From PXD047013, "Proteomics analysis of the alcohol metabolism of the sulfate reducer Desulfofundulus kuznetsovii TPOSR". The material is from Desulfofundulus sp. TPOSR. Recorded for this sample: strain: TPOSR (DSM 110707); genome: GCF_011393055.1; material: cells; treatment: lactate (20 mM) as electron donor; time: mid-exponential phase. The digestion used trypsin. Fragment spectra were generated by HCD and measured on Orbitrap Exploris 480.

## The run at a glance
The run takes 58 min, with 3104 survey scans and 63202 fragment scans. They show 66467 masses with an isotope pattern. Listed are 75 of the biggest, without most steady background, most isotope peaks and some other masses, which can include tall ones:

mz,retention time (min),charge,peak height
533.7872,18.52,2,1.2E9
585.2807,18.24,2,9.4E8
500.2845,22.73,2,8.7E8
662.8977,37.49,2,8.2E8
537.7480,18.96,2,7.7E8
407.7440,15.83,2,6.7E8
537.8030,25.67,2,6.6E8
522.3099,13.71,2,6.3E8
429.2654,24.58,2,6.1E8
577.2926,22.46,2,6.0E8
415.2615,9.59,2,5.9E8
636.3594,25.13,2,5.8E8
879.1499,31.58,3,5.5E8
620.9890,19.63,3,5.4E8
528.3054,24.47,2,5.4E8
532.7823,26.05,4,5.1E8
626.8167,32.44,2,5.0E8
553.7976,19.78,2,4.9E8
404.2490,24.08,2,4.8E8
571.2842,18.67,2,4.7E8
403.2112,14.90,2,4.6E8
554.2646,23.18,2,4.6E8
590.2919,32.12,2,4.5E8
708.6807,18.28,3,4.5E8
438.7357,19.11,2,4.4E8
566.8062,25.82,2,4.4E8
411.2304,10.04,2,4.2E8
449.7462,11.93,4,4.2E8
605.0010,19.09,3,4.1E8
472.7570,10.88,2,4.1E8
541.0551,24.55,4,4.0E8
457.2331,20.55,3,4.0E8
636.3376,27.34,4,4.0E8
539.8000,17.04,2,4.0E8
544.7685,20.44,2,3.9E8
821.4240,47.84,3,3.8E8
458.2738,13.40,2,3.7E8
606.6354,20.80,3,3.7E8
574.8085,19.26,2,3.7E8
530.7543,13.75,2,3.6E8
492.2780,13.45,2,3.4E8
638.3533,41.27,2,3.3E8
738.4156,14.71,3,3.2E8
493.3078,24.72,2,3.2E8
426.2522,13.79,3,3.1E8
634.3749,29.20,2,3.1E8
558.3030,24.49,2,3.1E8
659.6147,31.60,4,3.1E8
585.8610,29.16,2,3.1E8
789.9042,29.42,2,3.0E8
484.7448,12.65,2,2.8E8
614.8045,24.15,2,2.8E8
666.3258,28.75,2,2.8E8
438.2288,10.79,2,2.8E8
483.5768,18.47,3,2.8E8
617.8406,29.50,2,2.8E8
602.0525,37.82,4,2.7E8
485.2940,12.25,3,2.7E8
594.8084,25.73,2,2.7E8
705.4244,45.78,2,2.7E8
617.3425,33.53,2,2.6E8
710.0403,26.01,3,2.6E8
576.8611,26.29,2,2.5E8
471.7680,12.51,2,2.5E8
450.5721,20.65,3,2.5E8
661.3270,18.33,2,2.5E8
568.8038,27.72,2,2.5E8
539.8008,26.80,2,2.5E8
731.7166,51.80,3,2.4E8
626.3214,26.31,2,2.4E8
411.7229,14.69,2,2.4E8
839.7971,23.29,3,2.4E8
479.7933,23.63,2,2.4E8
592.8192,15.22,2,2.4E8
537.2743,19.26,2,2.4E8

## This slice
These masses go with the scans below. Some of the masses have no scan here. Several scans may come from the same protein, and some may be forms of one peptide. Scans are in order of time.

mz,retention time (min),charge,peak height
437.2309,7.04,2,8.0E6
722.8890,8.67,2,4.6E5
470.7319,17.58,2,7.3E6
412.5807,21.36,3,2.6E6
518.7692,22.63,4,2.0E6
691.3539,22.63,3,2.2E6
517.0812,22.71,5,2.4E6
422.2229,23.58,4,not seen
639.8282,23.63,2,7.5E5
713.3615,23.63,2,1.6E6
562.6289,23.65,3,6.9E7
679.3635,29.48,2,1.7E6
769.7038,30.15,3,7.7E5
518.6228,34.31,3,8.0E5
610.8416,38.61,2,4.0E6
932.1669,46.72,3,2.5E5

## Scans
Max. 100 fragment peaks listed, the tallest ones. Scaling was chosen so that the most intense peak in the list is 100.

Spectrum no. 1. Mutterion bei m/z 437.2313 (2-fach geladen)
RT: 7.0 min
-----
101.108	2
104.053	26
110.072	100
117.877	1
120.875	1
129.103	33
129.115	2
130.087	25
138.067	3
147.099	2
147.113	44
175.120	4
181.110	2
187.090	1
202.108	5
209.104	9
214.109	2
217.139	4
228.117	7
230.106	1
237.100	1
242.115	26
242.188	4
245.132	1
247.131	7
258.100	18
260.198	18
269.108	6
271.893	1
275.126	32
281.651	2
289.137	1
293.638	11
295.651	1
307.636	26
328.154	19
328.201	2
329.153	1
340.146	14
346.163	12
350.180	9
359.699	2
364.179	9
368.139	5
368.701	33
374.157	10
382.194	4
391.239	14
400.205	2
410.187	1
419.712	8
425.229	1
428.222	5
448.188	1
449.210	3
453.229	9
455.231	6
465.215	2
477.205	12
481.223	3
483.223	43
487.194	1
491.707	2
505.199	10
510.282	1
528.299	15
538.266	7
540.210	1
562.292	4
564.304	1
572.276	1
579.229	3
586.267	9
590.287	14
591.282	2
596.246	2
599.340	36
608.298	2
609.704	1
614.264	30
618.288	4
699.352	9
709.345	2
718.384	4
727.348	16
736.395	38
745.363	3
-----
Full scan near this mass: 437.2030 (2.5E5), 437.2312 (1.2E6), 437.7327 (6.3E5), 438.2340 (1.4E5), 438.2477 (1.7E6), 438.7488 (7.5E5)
Peaks accounted for: 110.072: imm(H), 147.113: y1, 483.223: b4, 736.395: y6, 599.340: y5, 129.103: y1-H2O, 368.701: y6++, 275.126: b2, 614.264: b5, 242.115: b4++, 307.636: b5++, 104.053: imm(M), 130.087: y1-NH3, 328.154: b3-H2O, 260.198: y2, 727.348: b6, 528.299: y4, 340.146: AHM internal, 391.239: y3, 477.205: HAHM internal, 346.163: b3, 209.104: HA internal, 453.229: AHML internal, 364.179: b6++, 586.267: a5, 699.352: a6, 247.131: a2, 269.108: HM internal, 455.231: a4, 428.222: precursor-H2O++, 242.188: y2-H2O, 382.194: HML internal, 217.139: ML-CO internal, 709.345: b6-H2O, 465.215: b4-H2O, 101.108: imm(K), 181.110: HA-CO internal, 245.132: ML internal
Assignment: HHAHMLK, probability 0.99
Protein: Methylenetetrahydrofolate reductase (SAMN02745219_00964, A0A1M6DLP4, Desulfofundulus thermosubterraneus)

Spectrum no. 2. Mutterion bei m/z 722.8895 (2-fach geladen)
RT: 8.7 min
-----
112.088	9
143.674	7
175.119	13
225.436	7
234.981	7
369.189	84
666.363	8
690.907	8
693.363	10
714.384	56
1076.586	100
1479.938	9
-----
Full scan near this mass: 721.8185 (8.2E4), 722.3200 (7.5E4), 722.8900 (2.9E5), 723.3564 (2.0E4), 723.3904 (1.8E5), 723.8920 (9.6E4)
Peaks accounted for: 1076.586: y9, 369.189: b3, 714.384: precursor-NH3++, 175.119: y1, 112.088: imm(R-NH3), 666.363: y5
Assignment: RPDPALEHKPER, probability 0.80
Protein: Uncharacterized protein (SAMN02745219_00074, A0A1M6AAA5, Desulfofundulus thermosubterraneus), if the peptide is right

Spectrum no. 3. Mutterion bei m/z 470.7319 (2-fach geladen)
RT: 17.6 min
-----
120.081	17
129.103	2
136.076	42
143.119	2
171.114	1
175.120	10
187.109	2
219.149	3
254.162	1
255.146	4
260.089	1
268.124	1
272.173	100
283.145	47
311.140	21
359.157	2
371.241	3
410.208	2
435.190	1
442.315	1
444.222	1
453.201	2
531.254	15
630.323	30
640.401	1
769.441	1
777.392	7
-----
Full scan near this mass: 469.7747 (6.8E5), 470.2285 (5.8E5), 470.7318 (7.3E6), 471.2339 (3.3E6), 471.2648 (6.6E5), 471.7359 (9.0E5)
Peaks accounted for: 272.173: y2, 283.145: a2, 136.076: imm(Y), 630.323: y6, 311.140: b2, 120.081: imm(F), 531.254: y5, 175.120: y1, 777.392: y7, 255.146: y2-NH3, 359.157: VSGD internal, 410.208: b3, 187.109: VS internal, 254.162: y2-H2O, 260.089: SGD internal, 444.222: y4
Assignment: YFVSGDPR, probability 0.99
Protein: Glutamate racemase (murI, A0A1M6J020, Desulfofundulus thermosubterraneus)

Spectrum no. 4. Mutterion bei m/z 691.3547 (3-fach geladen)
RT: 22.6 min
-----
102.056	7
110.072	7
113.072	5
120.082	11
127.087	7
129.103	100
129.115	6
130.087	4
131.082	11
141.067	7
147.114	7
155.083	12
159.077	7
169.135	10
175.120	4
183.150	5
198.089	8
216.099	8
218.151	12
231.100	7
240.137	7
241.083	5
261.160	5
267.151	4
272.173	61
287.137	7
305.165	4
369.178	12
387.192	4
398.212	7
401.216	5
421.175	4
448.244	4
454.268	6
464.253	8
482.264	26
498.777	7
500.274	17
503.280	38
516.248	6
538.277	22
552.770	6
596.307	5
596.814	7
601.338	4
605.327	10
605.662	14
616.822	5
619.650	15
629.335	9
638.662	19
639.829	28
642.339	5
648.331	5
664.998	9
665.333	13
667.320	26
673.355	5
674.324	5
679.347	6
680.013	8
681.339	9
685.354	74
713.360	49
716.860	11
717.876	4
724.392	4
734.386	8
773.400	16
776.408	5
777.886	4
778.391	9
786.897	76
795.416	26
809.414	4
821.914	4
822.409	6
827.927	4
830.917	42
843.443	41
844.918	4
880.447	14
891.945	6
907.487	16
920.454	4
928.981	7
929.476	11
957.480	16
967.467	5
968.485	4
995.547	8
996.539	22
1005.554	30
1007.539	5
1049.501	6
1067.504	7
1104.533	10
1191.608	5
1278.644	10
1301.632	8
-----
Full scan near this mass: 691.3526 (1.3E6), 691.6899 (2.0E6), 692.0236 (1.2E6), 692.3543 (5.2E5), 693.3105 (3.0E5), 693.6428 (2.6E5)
Peaks accounted for: none
Assignment: none found

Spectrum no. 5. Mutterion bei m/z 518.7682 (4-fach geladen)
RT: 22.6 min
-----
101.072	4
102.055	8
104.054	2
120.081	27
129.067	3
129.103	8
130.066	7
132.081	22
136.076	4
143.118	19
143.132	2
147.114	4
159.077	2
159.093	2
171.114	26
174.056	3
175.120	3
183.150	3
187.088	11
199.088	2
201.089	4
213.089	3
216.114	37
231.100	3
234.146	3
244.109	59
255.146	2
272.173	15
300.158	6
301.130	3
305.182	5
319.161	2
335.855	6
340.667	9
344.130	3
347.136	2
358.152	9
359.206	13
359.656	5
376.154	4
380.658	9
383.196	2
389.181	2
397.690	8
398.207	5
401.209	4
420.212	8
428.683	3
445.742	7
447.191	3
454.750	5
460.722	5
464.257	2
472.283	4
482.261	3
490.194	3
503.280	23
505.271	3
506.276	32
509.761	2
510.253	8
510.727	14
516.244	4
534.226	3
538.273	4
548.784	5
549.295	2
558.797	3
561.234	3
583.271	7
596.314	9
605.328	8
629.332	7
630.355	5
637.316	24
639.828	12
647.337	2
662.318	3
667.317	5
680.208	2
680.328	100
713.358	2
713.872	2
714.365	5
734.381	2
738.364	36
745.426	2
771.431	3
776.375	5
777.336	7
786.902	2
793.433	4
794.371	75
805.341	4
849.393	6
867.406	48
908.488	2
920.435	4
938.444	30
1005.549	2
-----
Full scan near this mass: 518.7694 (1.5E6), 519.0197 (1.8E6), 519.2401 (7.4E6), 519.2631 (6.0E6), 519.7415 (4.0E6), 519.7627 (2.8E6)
Peaks accounted for: none
Assignment: unassigned

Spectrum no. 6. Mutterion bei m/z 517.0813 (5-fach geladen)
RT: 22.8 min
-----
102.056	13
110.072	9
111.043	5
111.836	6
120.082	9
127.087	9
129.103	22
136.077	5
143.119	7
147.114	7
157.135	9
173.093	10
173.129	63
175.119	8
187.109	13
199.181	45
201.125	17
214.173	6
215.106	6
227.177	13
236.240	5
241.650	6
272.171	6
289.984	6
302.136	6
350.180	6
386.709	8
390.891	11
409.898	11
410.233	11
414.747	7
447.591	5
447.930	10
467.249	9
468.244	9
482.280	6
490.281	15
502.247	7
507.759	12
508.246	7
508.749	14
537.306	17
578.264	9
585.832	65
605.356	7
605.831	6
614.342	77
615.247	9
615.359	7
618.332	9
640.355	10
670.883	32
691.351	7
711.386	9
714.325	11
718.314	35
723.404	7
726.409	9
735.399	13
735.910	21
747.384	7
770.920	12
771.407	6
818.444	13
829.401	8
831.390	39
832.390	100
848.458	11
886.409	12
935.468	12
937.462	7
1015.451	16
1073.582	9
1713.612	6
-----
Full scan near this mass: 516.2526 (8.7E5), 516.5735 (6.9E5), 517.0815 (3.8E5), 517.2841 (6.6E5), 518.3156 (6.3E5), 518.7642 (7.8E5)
Peaks accounted for: 614.342: y12++, 585.832: y11++, 199.181: a2, 670.883: y13++, 537.306: y10++, 227.177: b2, 735.399: y14++, 102.056: imm(E), 770.920: y15++, 410.233: y12+++ iso1, 390.891: y11+++, 848.458: y8, 409.898: y12+++, 640.355: y6, 110.072: imm(H), 726.409: y14-H2O++, 1073.582: y10, 711.386: y7, 120.082: imm(F), 468.244: b5-H2O, 175.119: y1, 747.384: y22+++, 605.831: y12-NH3++, 302.136: TAE internal, 482.280: y4, 241.650: y4++, 447.591: y13+++
Assignment: LLDSGHFAVTAEIGPPKHASAHGIR, probability 0.99
Protein: Methylenetetrahydrofolate reductase (SAMN02745219_00964, A0A1M6DLP4, Desulfofundulus thermosubterraneus)

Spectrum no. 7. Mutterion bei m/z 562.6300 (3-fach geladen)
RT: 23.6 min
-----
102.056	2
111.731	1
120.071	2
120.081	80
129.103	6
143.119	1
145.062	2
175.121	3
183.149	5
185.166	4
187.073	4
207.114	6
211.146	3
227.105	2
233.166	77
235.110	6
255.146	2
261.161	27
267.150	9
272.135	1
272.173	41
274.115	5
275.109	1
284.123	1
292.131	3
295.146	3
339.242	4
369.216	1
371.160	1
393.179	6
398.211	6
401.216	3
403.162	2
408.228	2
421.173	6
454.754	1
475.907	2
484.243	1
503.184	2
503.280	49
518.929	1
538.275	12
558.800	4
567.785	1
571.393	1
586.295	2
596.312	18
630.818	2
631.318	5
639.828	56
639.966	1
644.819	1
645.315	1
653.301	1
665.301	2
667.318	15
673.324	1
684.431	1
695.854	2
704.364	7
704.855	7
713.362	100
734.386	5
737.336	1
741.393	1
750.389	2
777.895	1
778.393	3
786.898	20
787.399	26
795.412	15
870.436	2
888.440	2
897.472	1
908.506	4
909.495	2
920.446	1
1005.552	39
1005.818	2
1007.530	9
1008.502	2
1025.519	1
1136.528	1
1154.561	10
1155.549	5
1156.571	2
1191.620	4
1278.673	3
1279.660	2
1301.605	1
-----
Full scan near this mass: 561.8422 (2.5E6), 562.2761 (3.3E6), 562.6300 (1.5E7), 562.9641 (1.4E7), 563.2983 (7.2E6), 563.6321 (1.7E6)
Peaks accounted for: none
Assignment: none found

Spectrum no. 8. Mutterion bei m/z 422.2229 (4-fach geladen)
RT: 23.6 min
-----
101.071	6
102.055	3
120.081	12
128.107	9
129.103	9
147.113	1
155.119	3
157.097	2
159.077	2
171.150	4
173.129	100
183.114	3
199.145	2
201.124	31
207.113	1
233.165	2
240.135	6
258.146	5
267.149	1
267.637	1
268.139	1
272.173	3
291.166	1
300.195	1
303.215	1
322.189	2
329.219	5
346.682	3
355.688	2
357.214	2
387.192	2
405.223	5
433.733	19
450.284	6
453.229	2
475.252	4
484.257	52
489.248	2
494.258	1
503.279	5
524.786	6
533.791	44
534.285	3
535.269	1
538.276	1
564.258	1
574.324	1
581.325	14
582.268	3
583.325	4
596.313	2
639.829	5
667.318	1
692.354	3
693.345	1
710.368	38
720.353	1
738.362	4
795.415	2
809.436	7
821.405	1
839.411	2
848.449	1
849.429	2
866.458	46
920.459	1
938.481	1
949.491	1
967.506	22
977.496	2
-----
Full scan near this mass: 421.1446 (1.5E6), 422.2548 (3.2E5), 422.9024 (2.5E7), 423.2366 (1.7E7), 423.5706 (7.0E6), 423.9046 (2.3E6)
Peaks accounted for: none
Assignment: unknown

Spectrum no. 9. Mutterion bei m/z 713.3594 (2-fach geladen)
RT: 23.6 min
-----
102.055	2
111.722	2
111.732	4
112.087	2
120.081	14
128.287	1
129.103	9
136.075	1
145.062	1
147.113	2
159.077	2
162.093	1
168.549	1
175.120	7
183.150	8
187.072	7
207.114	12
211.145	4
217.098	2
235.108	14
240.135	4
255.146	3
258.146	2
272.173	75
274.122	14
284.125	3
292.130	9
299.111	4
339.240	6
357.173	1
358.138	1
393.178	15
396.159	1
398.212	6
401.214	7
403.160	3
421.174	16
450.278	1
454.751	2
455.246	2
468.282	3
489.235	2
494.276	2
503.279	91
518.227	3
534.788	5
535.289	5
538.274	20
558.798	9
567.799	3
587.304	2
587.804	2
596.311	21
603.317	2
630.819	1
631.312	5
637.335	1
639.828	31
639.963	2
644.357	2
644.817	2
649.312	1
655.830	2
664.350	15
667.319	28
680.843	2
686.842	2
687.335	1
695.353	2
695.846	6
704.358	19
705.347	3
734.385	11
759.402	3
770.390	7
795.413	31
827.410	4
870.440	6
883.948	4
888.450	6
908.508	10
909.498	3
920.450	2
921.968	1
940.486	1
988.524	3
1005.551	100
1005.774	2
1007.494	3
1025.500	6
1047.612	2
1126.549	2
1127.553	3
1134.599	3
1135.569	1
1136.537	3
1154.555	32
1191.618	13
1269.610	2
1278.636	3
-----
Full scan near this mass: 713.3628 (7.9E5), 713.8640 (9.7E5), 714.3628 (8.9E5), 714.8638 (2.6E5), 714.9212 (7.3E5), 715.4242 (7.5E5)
Peaks accounted for: 1005.551: y8, 503.279: y8++, 272.173: y2, 1154.555: b10, 795.413: y6, 639.828: y11++, 667.319: y5, 596.311: y10++, 538.274: y4, 704.358: precursor-H2O++, 421.174: b4, 393.178: a4, 274.122: b3-H2O, 235.108: b2, 120.081: imm(F), 1191.618: y10, 207.114: a2, 734.385: PIKEHE internal, 292.130: b3, 558.798: y9-H2O++, 183.150: PI-CO internal, 175.120: y1, 187.072: GE internal, 401.214: y3, 1025.500: b9, 888.450: b8, 339.240: PIK internal, 870.440: b8-H2O, 398.212: y6++, 631.312: b6, 240.135: KE-H2O internal, 211.145: PI internal, 1007.494: b9-H2O, 403.160: b4-H2O, 518.227: b5, 284.125: GEP internal, 1136.537: b10-H2O, 988.524: y8-NH3, 759.402: b7, 567.799: y9++, 255.146: y2-NH3, 1134.599: y9, 468.282: EPIK internal, 603.317: a6, 217.098: b2-H2O, 112.087: imm(R-NH3), 454.751: y7++, 258.146: KE internal, 587.804: y10-NH3++, 587.304: y10-H2O++, 1126.549: a10, 494.276: y8-H2O++, 102.055: imm(E), 159.077: GE-CO internal, 630.819: y11-H2O++, 145.062: SG internal, 649.312: y5-H2O
Assignment: FSGEPIKEHEPR, probability 0.90
Protein: Methylenetetrahydrofolate reductase (SAMN02745219_00964, A0A1M6DLP4, Desulfofundulus thermosubterraneus)

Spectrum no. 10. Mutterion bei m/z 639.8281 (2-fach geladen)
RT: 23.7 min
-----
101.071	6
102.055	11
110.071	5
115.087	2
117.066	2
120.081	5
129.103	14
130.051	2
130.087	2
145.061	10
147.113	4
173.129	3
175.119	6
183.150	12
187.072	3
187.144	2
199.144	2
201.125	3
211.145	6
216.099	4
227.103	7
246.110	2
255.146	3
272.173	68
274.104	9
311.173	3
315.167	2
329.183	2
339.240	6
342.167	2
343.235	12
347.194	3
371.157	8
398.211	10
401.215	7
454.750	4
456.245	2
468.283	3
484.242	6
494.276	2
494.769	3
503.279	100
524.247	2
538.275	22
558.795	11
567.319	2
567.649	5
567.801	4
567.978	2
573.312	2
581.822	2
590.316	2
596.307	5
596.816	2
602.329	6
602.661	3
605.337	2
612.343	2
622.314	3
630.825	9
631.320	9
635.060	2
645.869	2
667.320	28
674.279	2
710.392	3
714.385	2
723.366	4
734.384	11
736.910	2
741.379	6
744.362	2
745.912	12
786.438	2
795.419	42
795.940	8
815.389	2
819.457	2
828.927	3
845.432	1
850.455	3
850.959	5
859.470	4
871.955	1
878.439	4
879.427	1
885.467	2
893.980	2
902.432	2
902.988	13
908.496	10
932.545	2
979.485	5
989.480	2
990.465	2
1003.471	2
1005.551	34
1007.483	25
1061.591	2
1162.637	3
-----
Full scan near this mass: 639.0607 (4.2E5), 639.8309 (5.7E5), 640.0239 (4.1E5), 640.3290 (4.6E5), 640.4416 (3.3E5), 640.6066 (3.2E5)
Compared with scan 9, this peptide measures about 147.06 Da lighter. The two peak together, so the shorter may have broken off the longer in the ion source. Recurring here: that scan's y5, y6, y6++, y7++, y8, y8++, y9++ and y10++. Shifted by that mass: scan 9's b4 to 274.104 (b3 here), b5 to 371.157 (b4 here), b6 to 484.242 (b5 here), b7 to 612.343 (b6 here), b8 to 741.379 (b7 here).
Peaks accounted for: 503.279: y8++, 272.173: y2, 795.419: y6, 1005.551: y8, 667.320: y5, 1007.483: b9, 538.275: y4, 183.150: PI-CO internal, 734.384: PIKEHE internal, 102.055: imm(E), 558.795: y9-H2O++, 145.061: b2, 908.496: y7, 398.211: y6++, 630.825: precursor-H2O++, 631.320: precursor-NH3++, 274.104: b3, 371.157: b4, 227.103: EP internal, 401.215: y3, 484.242: b5, 339.240: PIK internal, 211.145: PI internal, 741.379: b7, 175.119: y1, 110.071: imm(H), 596.307: y10++, 979.485: a9, 723.366: b7-H2O, 567.801: y9++, 878.439: b8, 454.750: y7++, 187.072: GE internal, 494.769: y8-NH3++, 468.283: EPIK internal, 255.146: y2-NH3, 456.245: a5, 612.343: b6, 117.066: a2, 524.247: KEHE internal, 494.276: y8-H2O++, 990.465: b9-NH3, 989.480: b9-H2O, 246.110: a3
Assignment: SGEPIKEHEPR, probability 0.99
Protein: Methylenetetrahydrofolate reductase (SAMN02745219_00964, A0A1M6DLP4, Desulfofundulus thermosubterraneus)

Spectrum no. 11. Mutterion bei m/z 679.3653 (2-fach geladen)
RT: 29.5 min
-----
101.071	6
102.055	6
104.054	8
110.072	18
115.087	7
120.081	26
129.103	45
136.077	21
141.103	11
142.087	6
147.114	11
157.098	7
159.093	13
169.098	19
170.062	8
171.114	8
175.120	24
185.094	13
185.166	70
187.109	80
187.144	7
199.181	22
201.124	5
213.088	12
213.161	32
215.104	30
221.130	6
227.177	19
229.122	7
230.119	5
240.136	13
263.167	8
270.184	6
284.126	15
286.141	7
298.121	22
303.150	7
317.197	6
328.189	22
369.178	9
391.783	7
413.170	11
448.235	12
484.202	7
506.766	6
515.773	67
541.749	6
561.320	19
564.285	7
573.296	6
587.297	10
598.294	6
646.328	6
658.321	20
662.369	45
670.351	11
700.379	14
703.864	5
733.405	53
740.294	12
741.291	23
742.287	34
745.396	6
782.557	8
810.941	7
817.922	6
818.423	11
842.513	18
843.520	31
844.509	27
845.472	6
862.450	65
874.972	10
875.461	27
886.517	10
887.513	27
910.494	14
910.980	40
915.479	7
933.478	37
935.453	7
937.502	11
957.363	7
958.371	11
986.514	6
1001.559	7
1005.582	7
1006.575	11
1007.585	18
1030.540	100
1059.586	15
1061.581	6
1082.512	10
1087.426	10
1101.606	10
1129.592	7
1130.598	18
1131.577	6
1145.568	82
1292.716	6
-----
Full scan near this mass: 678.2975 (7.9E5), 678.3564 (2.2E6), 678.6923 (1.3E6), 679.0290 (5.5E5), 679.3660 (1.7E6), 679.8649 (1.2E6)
Peaks accounted for: 1030.540: y10, 1145.568: y11, 185.166: a2, 515.773: y10++, 862.450: y8, 733.405: y7, 662.369: y6, 933.478: y9, 213.161: b2, 175.120: y1, 328.189: b3, 561.320: y5, 284.126: DPA internal, 910.494: b9, 448.235: y4, 413.170: DPAE internal, 369.178: PAEA internal, 104.054: imm(M), 564.285: y11-H2O++, 915.479: y9-H2O, 506.766: y10-H2O++, 102.055: imm(E), 317.197: y3
Assignment: LVDPAEATIMAAR, probability 0.99
Protein: Glutamate racemase (murI, A0A1M6J020, Desulfofundulus thermosubterraneus)

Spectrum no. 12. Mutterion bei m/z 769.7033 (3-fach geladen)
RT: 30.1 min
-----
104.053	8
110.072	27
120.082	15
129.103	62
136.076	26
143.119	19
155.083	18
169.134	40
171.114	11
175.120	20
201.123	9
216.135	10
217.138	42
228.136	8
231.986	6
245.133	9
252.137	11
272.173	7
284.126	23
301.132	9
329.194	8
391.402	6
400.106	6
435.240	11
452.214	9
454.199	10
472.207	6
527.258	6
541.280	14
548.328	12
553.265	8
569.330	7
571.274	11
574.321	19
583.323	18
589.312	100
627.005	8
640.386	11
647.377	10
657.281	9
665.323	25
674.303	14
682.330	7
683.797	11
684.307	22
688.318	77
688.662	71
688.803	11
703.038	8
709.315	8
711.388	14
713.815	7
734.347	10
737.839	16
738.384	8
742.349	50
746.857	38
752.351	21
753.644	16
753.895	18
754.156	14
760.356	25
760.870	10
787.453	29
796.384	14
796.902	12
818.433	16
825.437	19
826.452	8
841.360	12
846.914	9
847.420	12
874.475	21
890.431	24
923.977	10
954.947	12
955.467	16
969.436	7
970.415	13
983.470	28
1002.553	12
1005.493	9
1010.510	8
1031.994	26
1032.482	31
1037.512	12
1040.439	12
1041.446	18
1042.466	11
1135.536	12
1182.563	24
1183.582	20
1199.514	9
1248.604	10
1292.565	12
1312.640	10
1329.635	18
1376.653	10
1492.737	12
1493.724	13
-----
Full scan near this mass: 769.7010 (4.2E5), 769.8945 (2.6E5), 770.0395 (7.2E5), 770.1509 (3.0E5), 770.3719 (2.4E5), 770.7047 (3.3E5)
Peaks accounted for: 589.312: y5, 217.138: a2, 746.857: y13++, 983.470: y18++, 110.072: imm(H), 1031.994: y19++, 136.076: imm(Y), 665.323: y12++, 1182.563: b11, 890.431: y16++, 284.126: PGE internal, 175.120: y1, 825.437: y7, 1329.635: y12, 737.839: y13-H2O++, 120.082: imm(F), 796.384: y14++, 954.947: y17++, 847.420: y15++ iso1, 571.274: PGESTV internal, 846.914: y15++, 245.133: b2, 104.053: imm(M), 329.194: y3, 1010.510: y9, 272.173: y2, 472.207: PGEST internal
Assignment: LMPGESTVYFGDNAHVPYGPR, probability 0.99
Protein: Glutamate racemase (murI, A0A1M6J020, Desulfofundulus thermosubterraneus)
Likely also present: VGDRVLFSKYAGNEVKIDDEEYLIM(ox)R (4+), giving 435.240: y3, 548.328: y4, 711.388: y5, 787.453: b7

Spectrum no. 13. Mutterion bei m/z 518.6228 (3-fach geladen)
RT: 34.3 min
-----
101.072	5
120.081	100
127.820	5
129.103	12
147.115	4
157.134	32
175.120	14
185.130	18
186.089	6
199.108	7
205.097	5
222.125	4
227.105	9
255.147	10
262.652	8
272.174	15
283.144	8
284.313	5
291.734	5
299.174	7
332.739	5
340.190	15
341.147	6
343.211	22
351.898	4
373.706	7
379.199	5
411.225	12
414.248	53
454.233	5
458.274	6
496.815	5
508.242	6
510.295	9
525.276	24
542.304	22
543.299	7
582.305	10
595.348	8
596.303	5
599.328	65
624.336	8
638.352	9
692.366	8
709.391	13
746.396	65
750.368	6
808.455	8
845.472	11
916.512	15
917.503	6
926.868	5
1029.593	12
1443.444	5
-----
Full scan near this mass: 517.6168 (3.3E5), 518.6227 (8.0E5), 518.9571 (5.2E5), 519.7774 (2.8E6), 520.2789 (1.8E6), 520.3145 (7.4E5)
Peaks accounted for: 120.081: imm(F), 599.328: y6, 746.396: y7, 414.248: y4, 157.134: a2, 525.276: b5, 343.211: y3, 542.304: y5, 185.130: b2, 916.512: y9, 272.174: y2, 340.190: PEL internal, 175.120: y1, 709.391: b7, 411.225: PELA internal, 1029.593: y10, 845.472: y8, 582.305: y6-NH3, 255.147: y2-NH3, 510.295: PELAV internal, 638.352: b6, 227.105: PE internal, 808.455: b8, 692.366: b7-NH3, 299.174: b3, 199.108: PE-CO internal, 373.706: y7++, 186.089: GQ internal, 341.147: NPE internal, 508.242: b5-NH3, 205.097: FG internal, 101.072: imm(Q), 454.233: LNPE internal, 379.199: b4-NH3
Assignment: ALNPELAVFGQAAPR, probability 0.99
Protein: Glutamate racemase (murI, A0A1M6J020, Desulfofundulus thermosubterraneus)

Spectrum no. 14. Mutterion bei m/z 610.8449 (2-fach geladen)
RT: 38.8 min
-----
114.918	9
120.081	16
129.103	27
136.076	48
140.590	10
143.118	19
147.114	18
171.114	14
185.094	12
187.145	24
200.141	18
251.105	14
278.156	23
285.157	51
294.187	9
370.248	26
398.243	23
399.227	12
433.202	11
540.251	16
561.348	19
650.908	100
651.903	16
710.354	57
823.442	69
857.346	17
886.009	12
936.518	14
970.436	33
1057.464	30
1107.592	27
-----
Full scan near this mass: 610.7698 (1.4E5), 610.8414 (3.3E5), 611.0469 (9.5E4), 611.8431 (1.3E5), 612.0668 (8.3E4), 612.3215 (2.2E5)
Peaks accounted for: none
Assignment: unidentified

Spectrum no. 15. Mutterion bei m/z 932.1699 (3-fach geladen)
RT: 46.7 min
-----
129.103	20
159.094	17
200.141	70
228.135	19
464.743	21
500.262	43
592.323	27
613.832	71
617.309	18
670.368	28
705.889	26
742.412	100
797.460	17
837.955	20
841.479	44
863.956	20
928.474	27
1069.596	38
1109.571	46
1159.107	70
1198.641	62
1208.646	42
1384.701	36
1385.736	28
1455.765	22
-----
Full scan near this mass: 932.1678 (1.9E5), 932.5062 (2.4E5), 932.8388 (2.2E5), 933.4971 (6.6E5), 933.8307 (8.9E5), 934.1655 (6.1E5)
Peaks accounted for: 742.412: y6, 613.832: b12++, 200.141: a2, 1198.641: y10, 841.479: y7, 1208.646: b12-H2O, 1069.596: y9, 1384.701: y11, 670.368: b13++, 705.889: b14++, 1455.765: y12, 228.135: b2, 159.094: imm(W)
Assignment: NIPGVHGVHIMAIAWEEVVPEIVER, probability 0.90
Protein: Methylenetetrahydrofolate reductase (SAMN02745219_00964, A0A1M6DLP4, Desulfofundulus thermosubterraneus)

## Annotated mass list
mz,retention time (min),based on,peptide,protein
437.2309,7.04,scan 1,HHAHMLK,Methylenetetrahydrofolate reductase (A0A1M6DLP4)
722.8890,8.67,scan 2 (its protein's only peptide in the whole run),RPDPALEHKPER (uncertain),"Uncharacterized protein (A0A1M6AAA5), if the peptide is right (rests on one peptide)"
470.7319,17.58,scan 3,YFVSGDPR,murI
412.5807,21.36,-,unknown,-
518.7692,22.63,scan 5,unknown,-
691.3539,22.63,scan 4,unknown,-
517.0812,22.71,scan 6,LLDSGHFAVTAEIGPPKHASAHGIR,Methylenetetrahydrofolate reductase (A0A1M6DLP4)
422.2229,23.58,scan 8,unknown,-
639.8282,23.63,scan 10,SGEPIKEHEPR,Methylenetetrahydrofolate reductase (A0A1M6DLP4)
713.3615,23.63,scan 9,FSGEPIKEHEPR,Methylenetetrahydrofolate reductase (A0A1M6DLP4)
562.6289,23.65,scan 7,unknown,-
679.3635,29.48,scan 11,LVDPAEATIMAAR,murI
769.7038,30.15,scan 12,LMPGESTVYFGDNAHVPYGPR,murI
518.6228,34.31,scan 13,ALNPELAVFGQAAPR,murI
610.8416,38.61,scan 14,unknown,-
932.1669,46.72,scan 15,NIPGVHGVHIMAIAWEEVVPEIVER,Methylenetetrahydrofolate reductase (A0A1M6DLP4)

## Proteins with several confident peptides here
- Scans 1, 6, 9, 10 and 15: 5 peptides of Methylenetetrahydrofolate reductase (SAMN02745219_00964, A0A1M6DLP4, Desulfofundulus thermosubterraneus). These scans cover residues 10-41, 145-156 and 273-297 of its 307 residues.
- Scans 3, 11, 12 and 13: 4 peptides of Glutamate racemase (murI, A0A1M6J020, Desulfofundulus thermosubterraneus). These scans cover residues 26-46, 133-147, 205-217 and 238-245 of its 268 residues.